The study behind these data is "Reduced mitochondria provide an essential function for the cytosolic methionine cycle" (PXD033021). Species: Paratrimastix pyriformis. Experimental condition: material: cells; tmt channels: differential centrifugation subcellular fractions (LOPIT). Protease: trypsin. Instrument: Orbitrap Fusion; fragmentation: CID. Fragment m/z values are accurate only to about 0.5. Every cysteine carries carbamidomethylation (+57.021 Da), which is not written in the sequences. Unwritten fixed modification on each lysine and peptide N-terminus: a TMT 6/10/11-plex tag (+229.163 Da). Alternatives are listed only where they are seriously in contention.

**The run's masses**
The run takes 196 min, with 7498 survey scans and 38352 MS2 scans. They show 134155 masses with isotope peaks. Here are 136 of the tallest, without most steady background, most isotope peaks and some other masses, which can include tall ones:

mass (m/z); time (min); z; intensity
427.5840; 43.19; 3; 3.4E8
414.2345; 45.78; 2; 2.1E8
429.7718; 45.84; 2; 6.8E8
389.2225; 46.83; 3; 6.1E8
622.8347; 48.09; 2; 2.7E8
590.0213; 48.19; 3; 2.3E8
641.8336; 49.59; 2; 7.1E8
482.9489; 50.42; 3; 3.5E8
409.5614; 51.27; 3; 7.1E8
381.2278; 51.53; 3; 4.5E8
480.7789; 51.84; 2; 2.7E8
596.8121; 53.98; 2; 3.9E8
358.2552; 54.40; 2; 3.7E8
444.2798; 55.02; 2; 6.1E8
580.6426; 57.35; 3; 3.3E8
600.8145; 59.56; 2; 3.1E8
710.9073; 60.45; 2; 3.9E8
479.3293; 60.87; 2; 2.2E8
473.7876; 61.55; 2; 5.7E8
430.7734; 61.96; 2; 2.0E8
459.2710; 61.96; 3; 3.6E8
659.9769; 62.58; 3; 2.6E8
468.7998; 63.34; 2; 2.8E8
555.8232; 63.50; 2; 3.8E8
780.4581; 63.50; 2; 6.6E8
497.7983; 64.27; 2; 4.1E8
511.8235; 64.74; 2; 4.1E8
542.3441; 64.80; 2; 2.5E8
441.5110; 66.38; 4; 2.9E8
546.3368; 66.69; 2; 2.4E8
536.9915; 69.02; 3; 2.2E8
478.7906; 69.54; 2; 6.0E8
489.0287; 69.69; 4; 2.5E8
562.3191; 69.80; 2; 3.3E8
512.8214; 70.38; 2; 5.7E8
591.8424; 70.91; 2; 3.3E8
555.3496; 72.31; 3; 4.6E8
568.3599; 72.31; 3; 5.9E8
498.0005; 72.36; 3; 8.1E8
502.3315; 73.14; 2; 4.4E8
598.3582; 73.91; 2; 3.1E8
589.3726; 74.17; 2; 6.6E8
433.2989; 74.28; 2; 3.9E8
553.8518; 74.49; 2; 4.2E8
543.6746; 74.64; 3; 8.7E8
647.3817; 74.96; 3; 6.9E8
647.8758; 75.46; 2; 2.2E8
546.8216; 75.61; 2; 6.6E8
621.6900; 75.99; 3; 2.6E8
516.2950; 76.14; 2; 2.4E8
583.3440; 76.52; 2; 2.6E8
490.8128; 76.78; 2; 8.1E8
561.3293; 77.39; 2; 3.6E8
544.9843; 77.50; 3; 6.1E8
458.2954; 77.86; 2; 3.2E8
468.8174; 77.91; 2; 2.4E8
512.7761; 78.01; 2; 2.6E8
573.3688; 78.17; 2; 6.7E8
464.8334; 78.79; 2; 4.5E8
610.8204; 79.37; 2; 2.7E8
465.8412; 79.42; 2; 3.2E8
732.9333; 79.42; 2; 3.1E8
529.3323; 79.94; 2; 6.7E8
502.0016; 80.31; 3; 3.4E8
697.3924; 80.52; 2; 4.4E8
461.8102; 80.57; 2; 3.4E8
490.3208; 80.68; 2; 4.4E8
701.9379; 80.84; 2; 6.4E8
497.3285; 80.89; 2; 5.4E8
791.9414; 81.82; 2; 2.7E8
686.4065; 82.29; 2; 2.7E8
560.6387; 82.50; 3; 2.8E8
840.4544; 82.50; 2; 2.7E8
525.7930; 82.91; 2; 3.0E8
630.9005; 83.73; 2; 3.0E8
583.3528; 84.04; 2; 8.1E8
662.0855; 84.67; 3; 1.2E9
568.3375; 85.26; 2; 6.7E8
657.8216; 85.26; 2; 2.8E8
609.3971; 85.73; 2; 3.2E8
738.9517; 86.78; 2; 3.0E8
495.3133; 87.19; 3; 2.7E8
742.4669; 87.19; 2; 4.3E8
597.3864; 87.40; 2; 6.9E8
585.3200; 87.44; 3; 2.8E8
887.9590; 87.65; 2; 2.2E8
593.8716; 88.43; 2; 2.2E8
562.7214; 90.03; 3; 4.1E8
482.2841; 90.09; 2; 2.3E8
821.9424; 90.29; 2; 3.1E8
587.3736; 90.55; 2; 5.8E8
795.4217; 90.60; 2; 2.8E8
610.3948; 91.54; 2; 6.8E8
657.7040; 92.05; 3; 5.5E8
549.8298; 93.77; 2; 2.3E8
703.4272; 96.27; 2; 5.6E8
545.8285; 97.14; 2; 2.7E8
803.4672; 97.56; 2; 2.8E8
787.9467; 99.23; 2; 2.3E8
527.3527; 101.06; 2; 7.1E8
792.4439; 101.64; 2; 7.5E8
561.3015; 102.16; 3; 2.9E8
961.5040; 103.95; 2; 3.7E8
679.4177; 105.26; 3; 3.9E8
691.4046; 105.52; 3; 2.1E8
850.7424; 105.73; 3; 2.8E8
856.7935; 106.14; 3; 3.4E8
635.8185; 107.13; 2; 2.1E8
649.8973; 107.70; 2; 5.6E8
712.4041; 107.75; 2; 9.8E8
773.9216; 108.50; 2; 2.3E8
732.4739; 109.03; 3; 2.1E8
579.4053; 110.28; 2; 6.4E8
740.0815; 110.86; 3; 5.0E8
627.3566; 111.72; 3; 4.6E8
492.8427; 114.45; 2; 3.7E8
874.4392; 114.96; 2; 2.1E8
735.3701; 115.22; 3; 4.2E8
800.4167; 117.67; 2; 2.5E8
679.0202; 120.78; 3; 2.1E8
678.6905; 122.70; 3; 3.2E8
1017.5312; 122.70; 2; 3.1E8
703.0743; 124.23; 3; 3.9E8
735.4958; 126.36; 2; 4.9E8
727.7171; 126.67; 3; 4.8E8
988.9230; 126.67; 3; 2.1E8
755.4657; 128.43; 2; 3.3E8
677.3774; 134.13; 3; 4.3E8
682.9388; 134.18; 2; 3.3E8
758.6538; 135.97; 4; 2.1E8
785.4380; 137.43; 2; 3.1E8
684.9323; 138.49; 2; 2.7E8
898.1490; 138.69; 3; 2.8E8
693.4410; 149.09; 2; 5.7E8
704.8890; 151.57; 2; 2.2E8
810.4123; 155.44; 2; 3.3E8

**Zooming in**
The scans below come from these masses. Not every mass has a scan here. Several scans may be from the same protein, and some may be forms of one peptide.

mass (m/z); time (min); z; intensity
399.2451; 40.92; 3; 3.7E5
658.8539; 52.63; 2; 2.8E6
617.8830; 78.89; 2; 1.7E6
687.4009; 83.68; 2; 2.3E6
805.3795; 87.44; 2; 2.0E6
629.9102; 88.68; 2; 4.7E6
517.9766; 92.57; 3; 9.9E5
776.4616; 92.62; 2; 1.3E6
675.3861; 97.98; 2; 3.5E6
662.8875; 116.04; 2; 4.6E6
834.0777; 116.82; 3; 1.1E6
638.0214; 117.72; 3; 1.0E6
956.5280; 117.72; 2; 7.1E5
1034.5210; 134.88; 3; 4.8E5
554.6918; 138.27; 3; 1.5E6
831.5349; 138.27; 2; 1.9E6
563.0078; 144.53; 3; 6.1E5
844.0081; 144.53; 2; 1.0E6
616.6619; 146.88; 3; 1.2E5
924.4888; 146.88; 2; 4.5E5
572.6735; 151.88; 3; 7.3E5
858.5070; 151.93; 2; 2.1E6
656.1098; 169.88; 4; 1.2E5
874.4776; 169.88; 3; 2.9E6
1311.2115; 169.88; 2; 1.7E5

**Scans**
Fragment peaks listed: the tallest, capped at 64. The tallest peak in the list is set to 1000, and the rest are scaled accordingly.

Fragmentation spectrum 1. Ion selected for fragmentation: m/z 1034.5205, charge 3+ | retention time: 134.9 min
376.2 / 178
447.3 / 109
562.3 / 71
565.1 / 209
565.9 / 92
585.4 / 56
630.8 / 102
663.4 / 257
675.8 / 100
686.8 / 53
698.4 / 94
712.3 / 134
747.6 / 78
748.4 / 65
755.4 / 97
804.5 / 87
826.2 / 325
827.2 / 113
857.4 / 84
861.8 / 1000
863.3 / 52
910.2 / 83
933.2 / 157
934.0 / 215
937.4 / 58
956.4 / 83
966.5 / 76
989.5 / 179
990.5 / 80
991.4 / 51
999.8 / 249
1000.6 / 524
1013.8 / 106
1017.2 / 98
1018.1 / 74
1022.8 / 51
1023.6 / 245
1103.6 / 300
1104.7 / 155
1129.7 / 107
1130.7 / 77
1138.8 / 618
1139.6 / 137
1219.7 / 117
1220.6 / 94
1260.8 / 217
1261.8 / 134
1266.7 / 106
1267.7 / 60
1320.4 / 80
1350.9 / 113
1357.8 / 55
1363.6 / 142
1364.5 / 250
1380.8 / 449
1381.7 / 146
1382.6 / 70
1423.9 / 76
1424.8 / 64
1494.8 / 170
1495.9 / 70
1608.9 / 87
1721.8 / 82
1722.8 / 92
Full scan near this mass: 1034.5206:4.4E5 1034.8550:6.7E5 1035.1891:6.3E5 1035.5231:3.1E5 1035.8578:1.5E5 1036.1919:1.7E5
Interpreted peaks: 376.2 -> y1 +K, 447.3 -> y2 +A, 562.3 -> y3 +D, 663.4 -> y4 +T, 826.2 -> y5 +Y, 989.5 -> y6 +Y, 1103.6 -> y7 +N, 1266.7 -> y8 +Y, 1380.8 -> y9 +N, 747.6 -> y10++ +I, 804.5 -> y11++ +N, 585.4 -> b3 +LQN, 698.4 -> b4 +L, 755.4 -> b5 +G, 966.5 -> b7 +PN, 1129.7 -> b8 +Y, 1260.8 -> b9 +M, 1423.9 -> b10 +Y, 1494.8 -> b11 +A, 1608.9 -> b12 +N, 1721.8 -> b13 +I, 861.8 -> b13++, 1138.8 -> b17++, 1363.6 -> b21++ or y9-NH3, 827.2 -> y5 isotope, 990.5 -> y6 isotope, 1104.7 -> y7 isotope, 1130.7 -> b8 isotope, 1261.8 -> b9 isotope, 1267.7 -> y8 isotope, 1381.7 -> y9 isotope, 1424.8 -> b10 isotope, 1495.9 -> b11 isotope, 1722.8 -> b13 isotope
Ranked matches:
  LQNLGPNYMYANINYNYYTDAK [high, 99%]
From: Dynein heavy chain 17 (PAPYR_7802, A0ABQ8UEL3)

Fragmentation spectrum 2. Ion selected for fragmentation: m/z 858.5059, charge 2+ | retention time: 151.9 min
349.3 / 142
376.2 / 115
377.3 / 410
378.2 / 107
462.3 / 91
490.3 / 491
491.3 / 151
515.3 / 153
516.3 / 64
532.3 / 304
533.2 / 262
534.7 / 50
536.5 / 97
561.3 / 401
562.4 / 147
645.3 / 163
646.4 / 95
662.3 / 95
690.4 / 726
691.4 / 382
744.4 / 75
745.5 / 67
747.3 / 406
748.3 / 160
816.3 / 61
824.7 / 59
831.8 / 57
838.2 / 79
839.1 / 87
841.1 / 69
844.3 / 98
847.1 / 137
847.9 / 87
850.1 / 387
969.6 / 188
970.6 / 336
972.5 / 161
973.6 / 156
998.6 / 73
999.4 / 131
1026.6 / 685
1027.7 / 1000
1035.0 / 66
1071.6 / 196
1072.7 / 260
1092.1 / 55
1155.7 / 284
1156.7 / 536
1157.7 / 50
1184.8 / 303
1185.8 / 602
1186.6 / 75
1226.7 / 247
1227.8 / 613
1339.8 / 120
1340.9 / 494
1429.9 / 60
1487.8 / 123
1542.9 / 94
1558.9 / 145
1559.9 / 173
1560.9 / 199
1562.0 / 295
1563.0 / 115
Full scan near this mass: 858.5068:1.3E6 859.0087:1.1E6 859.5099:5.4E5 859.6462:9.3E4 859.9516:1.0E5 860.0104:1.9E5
Interpreted peaks: 532.3 -> y4, 645.3 -> y5 +L, 744.4 -> y6 +V, 969.6 -> y8 +PQ, 1026.6 -> y9 +G, 1155.7 -> y10 +E, 1226.7 -> y11 +A, 1339.8 -> y12 +L, 377.3 -> b1 +F, 490.3 -> b2 +L, 561.3 -> b3 +A, 690.4 -> b4 +E, 747.3 -> b5 +G, 972.5 -> b7 +PQ, 1071.6 -> b8 +V, 1184.8 -> b9 +L, 515.3 -> y4-NH3, 349.3 -> a1, 462.3 -> a2, 662.3 -> a4, 378.2 -> b1 isotope, 491.3 -> b2 isotope, 516.3 -> y4-NH3 isotope, 562.4 -> b3 isotope, 691.4 -> b4 isotope, 748.3 -> b5 isotope
Ranked matches:
  FLAEGPQVLPFLR [high, 99%]
From: Dynein heavy chain 17 (PAPYR_7802, A0ABQ8UEL3)

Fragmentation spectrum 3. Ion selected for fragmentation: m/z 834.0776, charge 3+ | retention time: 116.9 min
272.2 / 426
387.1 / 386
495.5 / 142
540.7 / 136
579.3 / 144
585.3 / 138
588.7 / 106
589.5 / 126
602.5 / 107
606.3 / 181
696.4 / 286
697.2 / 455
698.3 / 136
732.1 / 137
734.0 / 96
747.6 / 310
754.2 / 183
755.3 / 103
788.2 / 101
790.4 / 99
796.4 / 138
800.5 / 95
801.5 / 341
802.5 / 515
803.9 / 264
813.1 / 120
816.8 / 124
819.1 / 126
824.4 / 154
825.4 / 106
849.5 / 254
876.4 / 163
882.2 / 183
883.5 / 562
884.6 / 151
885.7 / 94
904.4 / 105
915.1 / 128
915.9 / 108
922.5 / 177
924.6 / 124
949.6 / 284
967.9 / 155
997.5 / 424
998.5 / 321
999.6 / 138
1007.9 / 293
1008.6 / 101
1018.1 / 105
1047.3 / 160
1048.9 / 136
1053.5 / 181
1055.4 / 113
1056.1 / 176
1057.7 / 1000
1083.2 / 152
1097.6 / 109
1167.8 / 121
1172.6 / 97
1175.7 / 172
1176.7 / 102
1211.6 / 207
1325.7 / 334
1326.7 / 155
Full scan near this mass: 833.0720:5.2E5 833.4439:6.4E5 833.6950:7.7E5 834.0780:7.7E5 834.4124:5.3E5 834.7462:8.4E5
Interpreted peaks: 272.2 -> y2 +PR, 387.1 -> y3 +D, 585.3 -> y5 +VV, 876.4 -> y8 +GSF, 1175.7 -> y11 +PTT, 849.5 -> b5, 1211.6 -> b8 +CAM, 1325.7 -> b9 +N, 813.1 -> b12++ +PTT, 1007.9 -> b16++, 1057.7 -> b17++ +V, 803.9 -> b12-H2O++, 949.6 -> b15-H2O++, 1176.7 -> y11 isotope, 1326.7 -> b9 isotope
Ranked matches:
  NTQYICAMNPTTGSFVVDPR [fairly high, 90%]
From: Dynein heavy chain 17 (PAPYR_7802, A0ABQ8UEL3)

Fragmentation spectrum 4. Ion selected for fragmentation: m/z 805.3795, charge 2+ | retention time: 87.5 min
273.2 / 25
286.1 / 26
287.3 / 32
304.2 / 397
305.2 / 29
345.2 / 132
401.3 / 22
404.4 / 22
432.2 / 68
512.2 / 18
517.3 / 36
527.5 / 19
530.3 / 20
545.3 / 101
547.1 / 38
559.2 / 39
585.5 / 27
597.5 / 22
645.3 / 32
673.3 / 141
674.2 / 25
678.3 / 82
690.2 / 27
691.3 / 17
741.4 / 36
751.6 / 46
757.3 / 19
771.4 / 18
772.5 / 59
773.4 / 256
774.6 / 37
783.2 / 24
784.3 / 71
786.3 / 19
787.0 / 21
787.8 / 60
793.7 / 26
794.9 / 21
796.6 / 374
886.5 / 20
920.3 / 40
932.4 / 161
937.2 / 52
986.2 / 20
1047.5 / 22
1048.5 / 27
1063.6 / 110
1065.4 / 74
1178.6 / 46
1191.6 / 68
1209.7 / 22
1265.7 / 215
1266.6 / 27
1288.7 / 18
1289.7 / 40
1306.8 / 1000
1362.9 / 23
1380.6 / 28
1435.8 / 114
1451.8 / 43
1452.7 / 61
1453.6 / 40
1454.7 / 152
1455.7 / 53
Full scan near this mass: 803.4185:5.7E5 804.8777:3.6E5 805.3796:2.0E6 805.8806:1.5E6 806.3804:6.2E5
Interpreted peaks: 304.2 -> y2 +ER, 547.1 -> y4 +QD, 678.3 -> y5 +M, 1065.4 -> y8 +QQM, 1178.6 -> y9 +L, 1265.7 -> y10 +S, 345.2 -> b1 +D, 432.2 -> b2 +S, 545.3 -> b3 +L, 673.3 -> b4 +Q, 932.4 -> b6 +QM, 1063.6 -> b7 +M, 1191.6 -> b8 +Q, 1306.8 -> b9 +D, 1435.8 -> b10 +E, 286.1 -> y2-H2O, 530.3 -> y4-NH3, 920.3 -> y7-NH3, 1047.5 -> y8-H2O, 784.3 -> b5-NH3, 1289.7 -> b9-NH3, 404.4 -> a2, 517.3 -> a3, 645.3 -> a4, 773.4 -> a5, 796.6 -> precursor-H2O++, 674.2 -> b4 isotope, 1266.6 -> y10 isotope
Ranked matches:
  DSLQQMMQDER [high, 99%]
From: Dynein heavy chain 17 (PAPYR_7802, A0ABQ8UEL3)

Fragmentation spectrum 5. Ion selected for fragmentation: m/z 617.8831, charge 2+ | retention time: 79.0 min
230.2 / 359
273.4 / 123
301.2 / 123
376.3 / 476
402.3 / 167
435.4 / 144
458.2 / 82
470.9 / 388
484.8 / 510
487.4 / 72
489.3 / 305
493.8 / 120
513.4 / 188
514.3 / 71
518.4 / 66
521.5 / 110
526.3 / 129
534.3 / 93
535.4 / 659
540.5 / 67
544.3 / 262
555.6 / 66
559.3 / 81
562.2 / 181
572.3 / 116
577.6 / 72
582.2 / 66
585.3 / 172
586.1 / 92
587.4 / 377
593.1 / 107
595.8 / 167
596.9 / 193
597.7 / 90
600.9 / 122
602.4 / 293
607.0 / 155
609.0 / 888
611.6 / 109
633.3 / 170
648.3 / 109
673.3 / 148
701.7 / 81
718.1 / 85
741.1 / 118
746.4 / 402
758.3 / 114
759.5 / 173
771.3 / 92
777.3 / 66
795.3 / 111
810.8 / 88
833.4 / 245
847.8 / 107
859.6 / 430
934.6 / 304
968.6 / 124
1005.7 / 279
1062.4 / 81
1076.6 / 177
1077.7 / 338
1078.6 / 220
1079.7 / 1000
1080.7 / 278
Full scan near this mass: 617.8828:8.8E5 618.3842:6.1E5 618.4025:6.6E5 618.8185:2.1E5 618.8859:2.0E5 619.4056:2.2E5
Interpreted peaks: 376.3 -> y1 +K, 489.3 -> y2 +L, 602.4 -> y3 +L, 673.3 -> y4 +A, 833.4 -> y5 +C, 934.6 -> y6 +T, 301.2 -> b1 +A, 402.3 -> b2 +T, 562.2 -> b3 +C, 633.3 -> b4 +A, 746.4 -> b5 +L, 859.6 -> b6 +L, 544.3 -> b3-H2O, 534.3 -> a3, 609.0 -> precursor-H2O++
Ranked matches:
  ATCALLK [high, 99%]
From: Dynein heavy chain 17 (PAPYR_7802, A0ABQ8UEL3)

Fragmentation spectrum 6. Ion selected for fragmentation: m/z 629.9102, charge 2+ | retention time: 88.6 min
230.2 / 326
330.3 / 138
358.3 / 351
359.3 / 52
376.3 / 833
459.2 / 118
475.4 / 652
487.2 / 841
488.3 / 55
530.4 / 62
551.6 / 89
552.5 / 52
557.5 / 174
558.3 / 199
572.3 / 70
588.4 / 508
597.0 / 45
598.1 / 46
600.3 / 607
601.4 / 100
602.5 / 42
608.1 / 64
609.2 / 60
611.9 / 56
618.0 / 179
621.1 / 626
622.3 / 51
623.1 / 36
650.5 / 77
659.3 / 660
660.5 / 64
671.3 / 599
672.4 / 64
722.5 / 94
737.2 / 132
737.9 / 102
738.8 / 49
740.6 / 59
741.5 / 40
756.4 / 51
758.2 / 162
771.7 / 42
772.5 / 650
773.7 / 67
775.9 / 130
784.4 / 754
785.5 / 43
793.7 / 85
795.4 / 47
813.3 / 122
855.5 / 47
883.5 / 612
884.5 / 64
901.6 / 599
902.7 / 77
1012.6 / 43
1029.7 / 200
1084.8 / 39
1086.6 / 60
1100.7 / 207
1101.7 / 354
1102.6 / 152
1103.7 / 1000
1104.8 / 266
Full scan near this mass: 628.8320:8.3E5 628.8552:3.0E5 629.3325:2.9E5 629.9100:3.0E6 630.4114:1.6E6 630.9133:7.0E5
Interpreted peaks: 376.3 -> y1 +K, 475.4 -> y2 +V, 588.4 -> y3 +L, 659.3 -> y4 +A, 772.5 -> y5 +L, 901.6 -> y6 +E, 487.2 -> b2 +QE, 600.3 -> b3 +L, 671.3 -> b4 +A, 784.4 -> b5 +L, 883.5 -> b6 +V, 459.2 -> a2, 572.3 -> a3, 855.5 -> a6, 330.3 -> a1 or y4++, 358.3 -> b1 or y1-H2O, 621.1 -> precursor-H2O++, 488.3 -> b2 isotope, 601.4 -> b3 isotope, 660.5 -> y4 isotope, 672.4 -> b4 isotope, 773.7 -> y5 isotope, 785.5 -> b5 isotope, 902.7 -> y6 isotope
Ranked matches:
  QELALVK [fairly high, 95%]
From: Dynein heavy chain 17 (PAPYR_7802, A0ABQ8UEL3)

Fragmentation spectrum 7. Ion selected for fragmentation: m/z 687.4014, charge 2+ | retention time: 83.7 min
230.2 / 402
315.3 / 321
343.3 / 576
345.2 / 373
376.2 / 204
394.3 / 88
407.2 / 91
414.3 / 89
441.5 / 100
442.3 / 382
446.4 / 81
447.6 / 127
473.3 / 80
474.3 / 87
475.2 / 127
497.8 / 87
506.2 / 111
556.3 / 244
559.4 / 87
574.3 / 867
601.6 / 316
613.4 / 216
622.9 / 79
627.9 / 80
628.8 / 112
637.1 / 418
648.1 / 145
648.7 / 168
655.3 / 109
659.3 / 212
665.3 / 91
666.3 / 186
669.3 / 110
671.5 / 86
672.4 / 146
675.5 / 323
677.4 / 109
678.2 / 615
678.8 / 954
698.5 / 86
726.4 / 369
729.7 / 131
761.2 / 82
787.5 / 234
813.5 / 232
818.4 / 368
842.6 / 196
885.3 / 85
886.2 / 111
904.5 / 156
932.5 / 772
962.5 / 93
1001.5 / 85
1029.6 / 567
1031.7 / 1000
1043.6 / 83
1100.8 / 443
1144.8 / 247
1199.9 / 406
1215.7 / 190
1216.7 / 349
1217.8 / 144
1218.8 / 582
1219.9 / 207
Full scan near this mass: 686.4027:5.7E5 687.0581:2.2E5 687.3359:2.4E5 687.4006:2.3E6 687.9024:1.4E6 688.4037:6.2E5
Interpreted peaks: 345.2 -> y3 +AVR, 474.3 -> y4 +E, 818.4 -> y8, 932.5 -> y9 +N, 1031.7 -> y10 +V, 343.3 -> b1 +L, 442.3 -> b2 +V, 556.3 -> b3 +N, 613.4 -> b4 +G, 726.4 -> b5 +L, 813.5 -> b6 +S, 1029.6 -> b8 +SE, 315.3 -> a1, 414.3 -> a2, 678.2 -> precursor-H2O++
Ranked matches:
  LVNGLSSEAVR [high, 99%]
From: Dynein heavy chain 17 (PAPYR_7802, A0ABQ8UEL3)

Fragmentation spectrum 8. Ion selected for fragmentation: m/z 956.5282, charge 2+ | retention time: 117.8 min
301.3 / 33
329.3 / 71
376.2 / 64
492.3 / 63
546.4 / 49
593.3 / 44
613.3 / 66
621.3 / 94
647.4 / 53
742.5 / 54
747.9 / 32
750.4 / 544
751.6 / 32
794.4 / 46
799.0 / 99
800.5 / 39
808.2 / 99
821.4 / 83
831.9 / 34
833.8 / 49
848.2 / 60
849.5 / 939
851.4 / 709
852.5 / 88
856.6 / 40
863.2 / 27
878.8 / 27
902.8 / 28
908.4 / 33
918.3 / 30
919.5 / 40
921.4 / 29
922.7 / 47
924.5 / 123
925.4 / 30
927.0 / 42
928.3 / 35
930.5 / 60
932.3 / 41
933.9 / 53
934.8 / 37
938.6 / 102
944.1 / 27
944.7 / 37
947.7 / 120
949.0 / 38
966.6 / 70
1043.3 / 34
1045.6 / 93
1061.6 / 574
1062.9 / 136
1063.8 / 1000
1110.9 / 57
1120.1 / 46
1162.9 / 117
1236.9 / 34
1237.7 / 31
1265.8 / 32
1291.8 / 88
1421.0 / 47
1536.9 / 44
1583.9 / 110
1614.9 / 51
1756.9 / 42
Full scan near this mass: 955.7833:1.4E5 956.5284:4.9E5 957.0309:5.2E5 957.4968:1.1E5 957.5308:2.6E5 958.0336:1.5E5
Interpreted peaks: 376.2 -> y1 +K, 546.4 -> y3 +GL, 647.4 -> y4 +T, 794.4 -> y5 +F, 851.4 -> y6 +G, 966.6 -> y7 +N[+0.9840], 1063.8 -> y8 +P, 1162.9 -> y9 +V, 1291.8 -> y10 +E, 1421.0 -> y11 +E, 1583.9 -> y12 +Y, 329.3 -> b1 +V, 492.3 -> b2 +Y, 621.3 -> b3 +E, 750.4 -> b4 +E, 849.5 -> b5 +V, 1061.6 -> b7 +PN[+0.9840], 1265.8 -> b9 +GF, 1536.9 -> b12 +TGL, 1045.6 -> y8-H2O, 301.3 -> a1, 593.3 -> a3, 821.4 -> a5, 947.7 -> precursor-H2O++, 852.5 -> y6 isotope
Ranked matches:
  VYEEVPN[+0.9840]GFTGLK [high, 99%]
From: Dynein heavy chain 17 (PAPYR_7802, A0ABQ8UEL3)

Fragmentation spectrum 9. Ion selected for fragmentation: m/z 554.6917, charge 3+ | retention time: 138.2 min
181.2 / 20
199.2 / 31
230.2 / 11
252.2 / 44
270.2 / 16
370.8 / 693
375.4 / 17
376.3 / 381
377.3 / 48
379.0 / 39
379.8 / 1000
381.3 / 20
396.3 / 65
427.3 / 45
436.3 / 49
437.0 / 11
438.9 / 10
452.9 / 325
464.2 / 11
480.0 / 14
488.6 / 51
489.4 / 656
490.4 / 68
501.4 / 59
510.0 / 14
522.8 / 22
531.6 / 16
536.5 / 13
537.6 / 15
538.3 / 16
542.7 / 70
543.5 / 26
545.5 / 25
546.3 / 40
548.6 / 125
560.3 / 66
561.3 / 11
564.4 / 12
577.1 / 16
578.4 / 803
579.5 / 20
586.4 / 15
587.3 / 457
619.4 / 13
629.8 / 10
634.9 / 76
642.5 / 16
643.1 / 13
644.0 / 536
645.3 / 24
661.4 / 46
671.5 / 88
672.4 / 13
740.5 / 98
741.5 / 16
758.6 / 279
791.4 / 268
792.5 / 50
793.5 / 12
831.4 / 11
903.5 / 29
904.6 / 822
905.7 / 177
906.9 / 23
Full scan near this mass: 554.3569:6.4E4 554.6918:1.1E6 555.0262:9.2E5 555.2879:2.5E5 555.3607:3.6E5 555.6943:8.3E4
Interpreted peaks: 376.3 -> y1 +K, 489.4 -> y2 +I, 560.3 -> y3 +A, 661.4 -> y4 +T, 758.6 -> y5 +P, 379.8 -> y5++, 436.3 -> y6++ +L, 791.4 -> b5, 396.3 -> b5++, 904.6 -> b6 +L, 452.9 -> b6++, 587.3 -> b9++ +PTA, 644.0 -> b10++ +I, 740.5 -> y5-H2O, 370.8 -> y5-H2O++, 427.3 -> y6-H2O++, 578.4 -> b9-H2O++, 634.9 -> b10-H2O++, 548.6 -> precursor-H2O+++, 377.3 -> y1 isotope, 490.4 -> y2 isotope, 561.3 -> y3 isotope, 741.5 -> y5-H2O isotope, 792.5 -> b5 isotope, 905.7 -> b6 isotope
Ranked matches:
  VTTLFLPTAIK [high, 99%]
From: Dynein heavy chain 17 (PAPYR_7802, A0ABQ8UEL3)

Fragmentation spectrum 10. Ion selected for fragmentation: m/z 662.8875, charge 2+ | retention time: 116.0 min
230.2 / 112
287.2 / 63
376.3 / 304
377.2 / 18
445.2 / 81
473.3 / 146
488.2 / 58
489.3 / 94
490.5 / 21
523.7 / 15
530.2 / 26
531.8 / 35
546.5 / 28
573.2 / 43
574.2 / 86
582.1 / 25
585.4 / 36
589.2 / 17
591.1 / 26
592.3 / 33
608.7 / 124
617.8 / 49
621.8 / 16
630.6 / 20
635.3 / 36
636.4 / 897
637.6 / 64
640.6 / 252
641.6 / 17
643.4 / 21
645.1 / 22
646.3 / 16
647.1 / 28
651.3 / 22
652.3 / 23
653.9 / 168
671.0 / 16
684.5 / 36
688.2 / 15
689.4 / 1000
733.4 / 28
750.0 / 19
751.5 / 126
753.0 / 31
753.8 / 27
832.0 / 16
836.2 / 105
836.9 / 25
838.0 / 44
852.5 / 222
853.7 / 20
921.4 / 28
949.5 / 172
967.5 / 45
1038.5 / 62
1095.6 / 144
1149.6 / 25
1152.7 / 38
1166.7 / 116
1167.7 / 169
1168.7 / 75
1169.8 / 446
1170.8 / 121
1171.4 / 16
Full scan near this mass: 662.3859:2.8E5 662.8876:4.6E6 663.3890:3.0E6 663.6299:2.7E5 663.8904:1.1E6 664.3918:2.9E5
Interpreted peaks: 376.3 -> y1 +K, 489.3 -> y2 +I, 636.4 -> y3 +F, 751.5 -> y4 +D, 852.5 -> y5 +T, 1038.5 -> y6 +W, 287.2 -> b1 +G, 473.3 -> b2 +W, 574.2 -> b3 +T, 689.4 -> b4 +D, 949.5 -> b6 +FI, 733.4 -> y4-H2O, 445.2 -> a2, 653.9 -> precursor-H2O++, 377.2 -> y1 isotope, 490.5 -> y2 isotope, 853.7 -> y5 isotope
Ranked matches:
  GWTDFIK [high, 99%]
From: Dynein heavy chain 17 (PAPYR_7802, A0ABQ8UEL3)

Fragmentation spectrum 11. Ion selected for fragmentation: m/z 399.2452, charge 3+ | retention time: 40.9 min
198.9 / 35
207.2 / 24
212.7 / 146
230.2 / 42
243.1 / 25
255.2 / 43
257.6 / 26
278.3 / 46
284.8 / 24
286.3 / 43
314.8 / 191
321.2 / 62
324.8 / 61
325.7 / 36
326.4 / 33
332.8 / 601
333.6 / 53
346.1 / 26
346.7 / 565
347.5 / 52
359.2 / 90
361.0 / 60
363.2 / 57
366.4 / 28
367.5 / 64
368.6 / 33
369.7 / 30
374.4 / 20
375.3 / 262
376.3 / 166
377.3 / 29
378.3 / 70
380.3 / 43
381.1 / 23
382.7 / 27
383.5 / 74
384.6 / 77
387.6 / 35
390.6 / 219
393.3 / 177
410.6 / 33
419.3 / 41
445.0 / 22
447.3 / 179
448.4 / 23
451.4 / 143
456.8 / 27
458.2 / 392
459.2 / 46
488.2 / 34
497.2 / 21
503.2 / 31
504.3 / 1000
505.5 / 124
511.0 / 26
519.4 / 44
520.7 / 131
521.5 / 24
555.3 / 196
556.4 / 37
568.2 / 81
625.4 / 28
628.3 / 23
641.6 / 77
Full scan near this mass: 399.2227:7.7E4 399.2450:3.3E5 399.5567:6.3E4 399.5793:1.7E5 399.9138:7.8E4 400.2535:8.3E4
Interpreted peaks: 447.3 -> y2 +AK, 504.3 -> y3 +G, 359.2 -> b1 +E, 458.2 -> b2 +V, 555.3 -> b3 +P, 346.7 -> b4++ +H, 375.3 -> b5++ +G, 393.3 -> precursor-H2O+++, 448.4 -> y2 isotope, 459.2 -> b2 isotope, 505.5 -> y3 isotope, 556.4 -> b3 isotope
Ranked matches:
  EVPHGAK [high, 99%]
From: Dynein heavy chain 17 (PAPYR_7802, A0ABQ8UEL3)

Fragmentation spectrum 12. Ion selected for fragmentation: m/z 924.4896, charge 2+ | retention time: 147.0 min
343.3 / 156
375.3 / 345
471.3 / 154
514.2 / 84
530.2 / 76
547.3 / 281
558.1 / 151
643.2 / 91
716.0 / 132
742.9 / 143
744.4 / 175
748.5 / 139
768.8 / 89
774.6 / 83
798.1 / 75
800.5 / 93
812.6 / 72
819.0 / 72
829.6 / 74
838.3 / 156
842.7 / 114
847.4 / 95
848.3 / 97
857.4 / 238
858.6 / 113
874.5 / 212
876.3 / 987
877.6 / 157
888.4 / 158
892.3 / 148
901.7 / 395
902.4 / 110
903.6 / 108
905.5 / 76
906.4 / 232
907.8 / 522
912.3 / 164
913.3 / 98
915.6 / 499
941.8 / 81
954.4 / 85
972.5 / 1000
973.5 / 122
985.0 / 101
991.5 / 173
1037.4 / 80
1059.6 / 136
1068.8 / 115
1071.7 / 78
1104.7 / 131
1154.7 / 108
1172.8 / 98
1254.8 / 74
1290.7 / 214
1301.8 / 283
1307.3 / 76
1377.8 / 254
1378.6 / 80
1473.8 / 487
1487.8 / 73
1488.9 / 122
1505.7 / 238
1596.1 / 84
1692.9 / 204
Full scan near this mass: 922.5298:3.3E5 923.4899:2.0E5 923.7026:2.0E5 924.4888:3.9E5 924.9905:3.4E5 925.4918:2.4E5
Interpreted peaks: 375.3 -> y3 +SLR, 547.3 -> y5 +GD, 876.3 -> y8 +SLE, 991.5 -> y9 +D, 1104.7 -> y10 +I, 1290.7 -> y11 +W, 1377.8 -> y12 +S, 1505.7 -> y13 +Q, 343.3 -> b1 +I, 471.3 -> b2 +Q, 744.4 -> b4 +SW, 857.4 -> b5 +I, 972.5 -> b6 +D, 1059.6 -> b7 +S, 1172.8 -> b8 +L, 1301.8 -> b9 +E, 1473.8 -> b11 +GD, 1487.8 -> y13-H2O, 1154.7 -> b8-H2O, 829.6 -> a5, 915.6 -> precursor-H2O++, 858.6 -> b5 isotope, 1378.6 -> y12 isotope
Ranked matches:
  IQSWIDSLEGDSLR [high, 99%]
From: Dynein heavy chain 17 (PAPYR_7802, A0ABQ8UEL3)

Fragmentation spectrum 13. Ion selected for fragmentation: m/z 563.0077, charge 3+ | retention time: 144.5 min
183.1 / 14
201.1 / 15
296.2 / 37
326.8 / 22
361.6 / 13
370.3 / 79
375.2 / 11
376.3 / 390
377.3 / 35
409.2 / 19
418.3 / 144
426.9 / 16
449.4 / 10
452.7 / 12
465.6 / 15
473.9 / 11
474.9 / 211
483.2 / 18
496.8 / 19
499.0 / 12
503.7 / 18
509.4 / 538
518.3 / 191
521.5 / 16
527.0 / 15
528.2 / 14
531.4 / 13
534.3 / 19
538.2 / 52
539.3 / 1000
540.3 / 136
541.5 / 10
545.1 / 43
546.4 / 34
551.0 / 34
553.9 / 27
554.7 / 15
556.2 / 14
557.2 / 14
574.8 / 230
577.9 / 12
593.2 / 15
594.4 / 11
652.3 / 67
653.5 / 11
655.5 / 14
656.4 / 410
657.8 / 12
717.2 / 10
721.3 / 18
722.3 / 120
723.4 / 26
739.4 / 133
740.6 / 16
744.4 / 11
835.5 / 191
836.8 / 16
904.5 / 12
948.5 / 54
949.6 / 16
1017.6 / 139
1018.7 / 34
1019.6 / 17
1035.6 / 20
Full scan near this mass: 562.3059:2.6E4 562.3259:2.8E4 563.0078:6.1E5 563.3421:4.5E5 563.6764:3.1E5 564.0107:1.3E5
Interpreted peaks: 376.3 -> y1 +K, 539.3 -> y2 +Y, 652.3 -> y3 +L, 326.8 -> y3++, 739.4 -> y4 +S, 370.3 -> y4++, 722.3 -> b4, 835.5 -> b5 +L, 948.5 -> b6 +I, 474.9 -> b6++, 1035.6 -> b7 +S, 518.3 -> b7++, 574.8 -> b8++ +L, 656.4 -> b9++ +Y, 1017.6 -> b7-H2O, 509.4 -> b7-H2O++, 377.3 -> y1 isotope, 540.3 -> y2 isotope, 653.5 -> y3 isotope, 723.4 -> b4 isotope, 740.6 -> y4 isotope, 949.6 -> b6 isotope, 1018.7 -> b7-H2O isotope
Ranked matches:
  SYLELISLYK [high, 99%]
From: Dynein heavy chain 17 (PAPYR_7802, A0ABQ8UEL3)

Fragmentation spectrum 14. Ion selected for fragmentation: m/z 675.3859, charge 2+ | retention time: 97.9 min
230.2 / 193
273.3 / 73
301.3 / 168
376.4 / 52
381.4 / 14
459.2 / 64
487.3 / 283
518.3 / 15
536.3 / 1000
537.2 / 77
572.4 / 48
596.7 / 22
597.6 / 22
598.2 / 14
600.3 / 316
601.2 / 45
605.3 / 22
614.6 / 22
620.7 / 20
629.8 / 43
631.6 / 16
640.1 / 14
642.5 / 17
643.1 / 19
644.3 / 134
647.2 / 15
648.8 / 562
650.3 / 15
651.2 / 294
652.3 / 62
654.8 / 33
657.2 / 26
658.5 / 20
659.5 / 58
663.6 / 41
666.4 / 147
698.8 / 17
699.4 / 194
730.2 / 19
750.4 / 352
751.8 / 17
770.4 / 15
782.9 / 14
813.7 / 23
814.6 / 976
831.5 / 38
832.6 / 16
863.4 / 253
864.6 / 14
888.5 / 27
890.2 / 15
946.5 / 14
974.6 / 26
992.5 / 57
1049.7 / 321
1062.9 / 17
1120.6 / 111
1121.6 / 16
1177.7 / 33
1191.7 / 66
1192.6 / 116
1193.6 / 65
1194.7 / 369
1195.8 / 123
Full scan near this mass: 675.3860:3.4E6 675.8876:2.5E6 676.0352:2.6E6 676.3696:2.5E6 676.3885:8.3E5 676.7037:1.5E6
Interpreted peaks: 376.4 -> y1 +K, 536.3 -> y2 +C, 651.2 -> y3 +D, 750.4 -> y4 +V, 863.4 -> y5 +L, 1049.7 -> y6 +W, 301.3 -> b1 +A, 487.3 -> b2 +W, 600.3 -> b3 +L, 699.4 -> b4 +V, 814.6 -> b5 +D, 974.6 -> b6 +C, 273.3 -> a1, 459.2 -> a2, 572.4 -> a3, 666.4 -> precursor-H2O++, 537.2 -> y2 isotope, 601.2 -> b3 isotope, 652.3 -> y3 isotope, 864.6 -> y5 isotope
Ranked matches:
  AWLVDCK [high, 99%]
From: Dynein heavy chain 17 (PAPYR_7802, A0ABQ8UEL3)

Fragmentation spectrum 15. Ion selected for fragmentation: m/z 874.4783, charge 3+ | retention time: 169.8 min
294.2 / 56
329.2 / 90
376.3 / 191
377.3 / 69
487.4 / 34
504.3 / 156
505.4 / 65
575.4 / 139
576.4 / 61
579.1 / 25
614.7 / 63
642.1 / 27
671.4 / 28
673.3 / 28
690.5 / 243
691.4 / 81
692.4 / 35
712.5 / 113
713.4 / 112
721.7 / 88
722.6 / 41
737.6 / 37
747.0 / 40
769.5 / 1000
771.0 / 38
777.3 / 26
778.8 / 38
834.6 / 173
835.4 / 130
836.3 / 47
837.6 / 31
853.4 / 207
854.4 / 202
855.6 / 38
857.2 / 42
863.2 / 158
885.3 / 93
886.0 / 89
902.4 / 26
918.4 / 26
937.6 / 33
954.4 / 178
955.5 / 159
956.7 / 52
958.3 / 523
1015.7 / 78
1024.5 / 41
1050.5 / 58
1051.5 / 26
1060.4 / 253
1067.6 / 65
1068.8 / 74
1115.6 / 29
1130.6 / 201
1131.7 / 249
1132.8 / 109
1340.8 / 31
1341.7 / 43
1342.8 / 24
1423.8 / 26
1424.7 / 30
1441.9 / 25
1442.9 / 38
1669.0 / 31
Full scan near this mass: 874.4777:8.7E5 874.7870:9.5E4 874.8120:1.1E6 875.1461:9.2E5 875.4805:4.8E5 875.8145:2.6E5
Interpreted peaks: 376.3 -> y1 +K, 504.3 -> y2 +Q, 575.4 -> y3 +A, 690.5 -> y4 +D, 853.4 -> y5 +Y, 954.4 -> y6 +T, 1067.6 -> y7 +L, 329.2 -> b1 +V, 902.4 -> b6, 1130.6 -> b8 +LD, 1340.8 -> b10 +PL, 1441.9 -> b11 +T, 721.7 -> b11++, 834.6 -> b13++ +LL, 487.4 -> y2-NH3, 835.4 -> y5-H2O, 937.6 -> y6-NH3, 1423.8 -> b11-H2O, 712.5 -> b11-H2O++, 377.3 -> y1 isotope, 505.4 -> y2 isotope, 576.4 -> y3 isotope, 691.4 -> y4 isotope, 836.3 -> y5-H2O isotope
Ranked matches:
  VPMTEDLDPLTLLTYDAQK [high, 99%]
From: Dynein heavy chain 17 (PAPYR_7802, A0ABQ8UEL3)

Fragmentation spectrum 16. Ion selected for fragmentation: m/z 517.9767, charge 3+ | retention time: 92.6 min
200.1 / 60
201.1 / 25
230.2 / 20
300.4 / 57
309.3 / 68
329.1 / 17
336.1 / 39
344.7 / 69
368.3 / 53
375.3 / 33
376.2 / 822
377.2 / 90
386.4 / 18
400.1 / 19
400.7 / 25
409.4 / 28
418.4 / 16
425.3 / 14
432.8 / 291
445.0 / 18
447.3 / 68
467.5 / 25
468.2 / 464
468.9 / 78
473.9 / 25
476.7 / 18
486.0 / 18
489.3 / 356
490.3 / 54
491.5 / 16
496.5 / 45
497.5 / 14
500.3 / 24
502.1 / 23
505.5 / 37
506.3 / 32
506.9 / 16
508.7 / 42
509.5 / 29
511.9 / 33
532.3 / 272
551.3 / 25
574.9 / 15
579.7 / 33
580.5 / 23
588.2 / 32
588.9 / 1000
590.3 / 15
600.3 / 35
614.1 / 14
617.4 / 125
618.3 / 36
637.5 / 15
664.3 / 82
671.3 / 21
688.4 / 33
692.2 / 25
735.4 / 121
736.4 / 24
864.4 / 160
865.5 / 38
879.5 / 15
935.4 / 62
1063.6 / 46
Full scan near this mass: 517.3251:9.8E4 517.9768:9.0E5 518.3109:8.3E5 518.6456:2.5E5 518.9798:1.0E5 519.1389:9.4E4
Interpreted peaks: 376.2 -> y1 +K, 489.3 -> y2 +L, 617.4 -> y3 +Q, 309.3 -> y3++, 688.4 -> y4 +A, 344.7 -> y4++, 409.4 -> y5++ +E, 551.3 -> b3 +TGY, 664.3 -> b4 +L, 735.4 -> b5 +A, 368.3 -> b5++, 864.4 -> b6 +E, 432.8 -> b6++, 935.4 -> b7 +A, 468.2 -> b7++, 1063.6 -> b8 +Q, 532.3 -> b8++, 588.9 -> b9++ +L, 600.3 -> y3-NH3, 671.3 -> y4-NH3, 579.7 -> b9-H2O++, 377.2 -> y1 isotope, 490.3 -> y2 isotope, 618.3 -> y3 isotope, 736.4 -> b5 isotope, 865.5 -> b6 isotope
Ranked matches:
  TGYLAEAQLK [high, 99%]
From: Dynein heavy chain 17 (PAPYR_7802, A0ABQ8UEL3)

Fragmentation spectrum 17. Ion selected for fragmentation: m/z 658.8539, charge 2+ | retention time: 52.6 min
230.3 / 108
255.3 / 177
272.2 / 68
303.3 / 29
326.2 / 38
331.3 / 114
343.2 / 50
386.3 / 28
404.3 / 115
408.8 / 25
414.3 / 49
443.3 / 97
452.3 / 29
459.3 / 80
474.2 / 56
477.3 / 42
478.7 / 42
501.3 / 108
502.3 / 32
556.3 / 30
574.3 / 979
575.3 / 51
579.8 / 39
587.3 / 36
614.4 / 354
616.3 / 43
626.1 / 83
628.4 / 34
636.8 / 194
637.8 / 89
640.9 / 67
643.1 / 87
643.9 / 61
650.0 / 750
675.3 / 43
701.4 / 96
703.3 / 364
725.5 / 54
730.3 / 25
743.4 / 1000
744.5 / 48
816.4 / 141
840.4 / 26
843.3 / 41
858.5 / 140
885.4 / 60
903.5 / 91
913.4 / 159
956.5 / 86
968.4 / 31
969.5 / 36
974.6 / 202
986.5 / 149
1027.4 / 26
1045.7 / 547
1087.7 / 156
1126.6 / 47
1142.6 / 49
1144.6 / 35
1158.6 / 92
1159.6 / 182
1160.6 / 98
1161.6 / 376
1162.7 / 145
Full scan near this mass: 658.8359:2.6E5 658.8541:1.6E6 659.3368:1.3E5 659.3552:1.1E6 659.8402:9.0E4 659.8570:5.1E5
Interpreted peaks: 272.2 -> y2 +PR, 343.2 -> y3 +A, 414.3 -> y4 +A, 501.3 -> y5 +S, 614.4 -> y6 +I, 743.4 -> y7 +E, 858.5 -> y8 +D, 986.5 -> y9 +Q, 331.3 -> b1 +T, 459.3 -> b2 +Q, 574.3 -> b3 +D, 703.3 -> b4 +E, 816.4 -> b5 +I, 903.5 -> b6 +S, 974.6 -> b7 +A, 1045.7 -> b8 +A, 1142.6 -> b9 +P, 326.2 -> y3-NH3, 725.5 -> y7-H2O, 840.4 -> y8-H2O, 969.5 -> y9-NH3, 556.3 -> b3-H2O, 885.4 -> b6-H2O, 956.5 -> b7-H2O, 303.3 -> a1, 650.0 -> precursor-H2O++, 502.3 -> y5 isotope, 575.3 -> b3 isotope, 744.5 -> y7 isotope
Ranked matches:
  TQDEISAAPR [high, 99%]
From: Dynein heavy chain 17 (PAPYR_7802, A0ABQ8UEL3)

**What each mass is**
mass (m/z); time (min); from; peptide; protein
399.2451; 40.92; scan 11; EVPHGAK; Dynein heavy chain 17 (A0ABQ8UEL3)
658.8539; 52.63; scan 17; TQDEISAAPR; Dynein heavy chain 17 (A0ABQ8UEL3)
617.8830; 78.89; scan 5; ATCALLK; Dynein heavy chain 17 (A0ABQ8UEL3)
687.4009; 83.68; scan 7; LVNGLSSEAVR; Dynein heavy chain 17 (A0ABQ8UEL3)
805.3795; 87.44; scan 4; DSLQQMMQDER; Dynein heavy chain 17 (A0ABQ8UEL3)
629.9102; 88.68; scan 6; QELALVK; Dynein heavy chain 17 (A0ABQ8UEL3)
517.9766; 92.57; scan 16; TGYLAEAQLK; Dynein heavy chain 17 (A0ABQ8UEL3)
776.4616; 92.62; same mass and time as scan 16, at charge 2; TGYLAEAQLK; Dynein heavy chain 17 (A0ABQ8UEL3)
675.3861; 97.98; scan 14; AWLVDCK; Dynein heavy chain 17 (A0ABQ8UEL3)
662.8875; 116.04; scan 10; GWTDFIK; Dynein heavy chain 17 (A0ABQ8UEL3)
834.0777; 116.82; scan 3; NTQYICAMNPTTGSFVVDPR; Dynein heavy chain 17 (A0ABQ8UEL3)
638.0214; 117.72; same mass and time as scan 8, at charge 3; VYEEVPN[+0.9840]GFTGLK; Dynein heavy chain 17 (A0ABQ8UEL3)
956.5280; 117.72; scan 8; VYEEVPN[+0.9840]GFTGLK; Dynein heavy chain 17 (A0ABQ8UEL3)
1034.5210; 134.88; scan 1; LQNLGPNYMYANINYNYYTDAK; Dynein heavy chain 17 (A0ABQ8UEL3)
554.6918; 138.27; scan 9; VTTLFLPTAIK; Dynein heavy chain 17 (A0ABQ8UEL3)
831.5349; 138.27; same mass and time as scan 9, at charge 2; VTTLFLPTAIK; Dynein heavy chain 17 (A0ABQ8UEL3)
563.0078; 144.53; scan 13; SYLELISLYK; Dynein heavy chain 17 (A0ABQ8UEL3)
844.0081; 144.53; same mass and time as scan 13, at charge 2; SYLELISLYK; Dynein heavy chain 17 (A0ABQ8UEL3)
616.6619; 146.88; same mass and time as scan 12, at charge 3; IQSWIDSLEGDSLR; Dynein heavy chain 17 (A0ABQ8UEL3)
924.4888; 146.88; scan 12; IQSWIDSLEGDSLR; Dynein heavy chain 17 (A0ABQ8UEL3)
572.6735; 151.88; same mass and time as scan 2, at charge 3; FLAEGPQVLPFLR; Dynein heavy chain 17 (A0ABQ8UEL3)
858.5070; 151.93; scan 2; FLAEGPQVLPFLR; Dynein heavy chain 17 (A0ABQ8UEL3)
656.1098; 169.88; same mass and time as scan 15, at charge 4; VPMTEDLDPLTLLTYDAQK; Dynein heavy chain 17 (A0ABQ8UEL3)
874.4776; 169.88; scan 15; VPMTEDLDPLTLLTYDAQK; Dynein heavy chain 17 (A0ABQ8UEL3)
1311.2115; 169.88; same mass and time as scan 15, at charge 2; VPMTEDLDPLTLLTYDAQK; Dynein heavy chain 17 (A0ABQ8UEL3)

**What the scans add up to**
- Scans 1, 2, 3, 4, 5, 6, 7, 8, 9, 10, 11, 12, 13, 14, 15, 16 and 17: 17 peptides of Dynein heavy chain 17 (PAPYR_7802, A0ABQ8UEL3). These scans cover residues 937-943, 1050-1062, 1239-1245, 1278-1288, 1376-1382, 2510-2523, 2700-2721, 2793-2812, 2847-2857, 2951-2963, 3130-3136, 3270-3279, 3578-3588, 3631-3637, 3641-3659, 4734-4743 and 4762-4771 of its 4837 residues.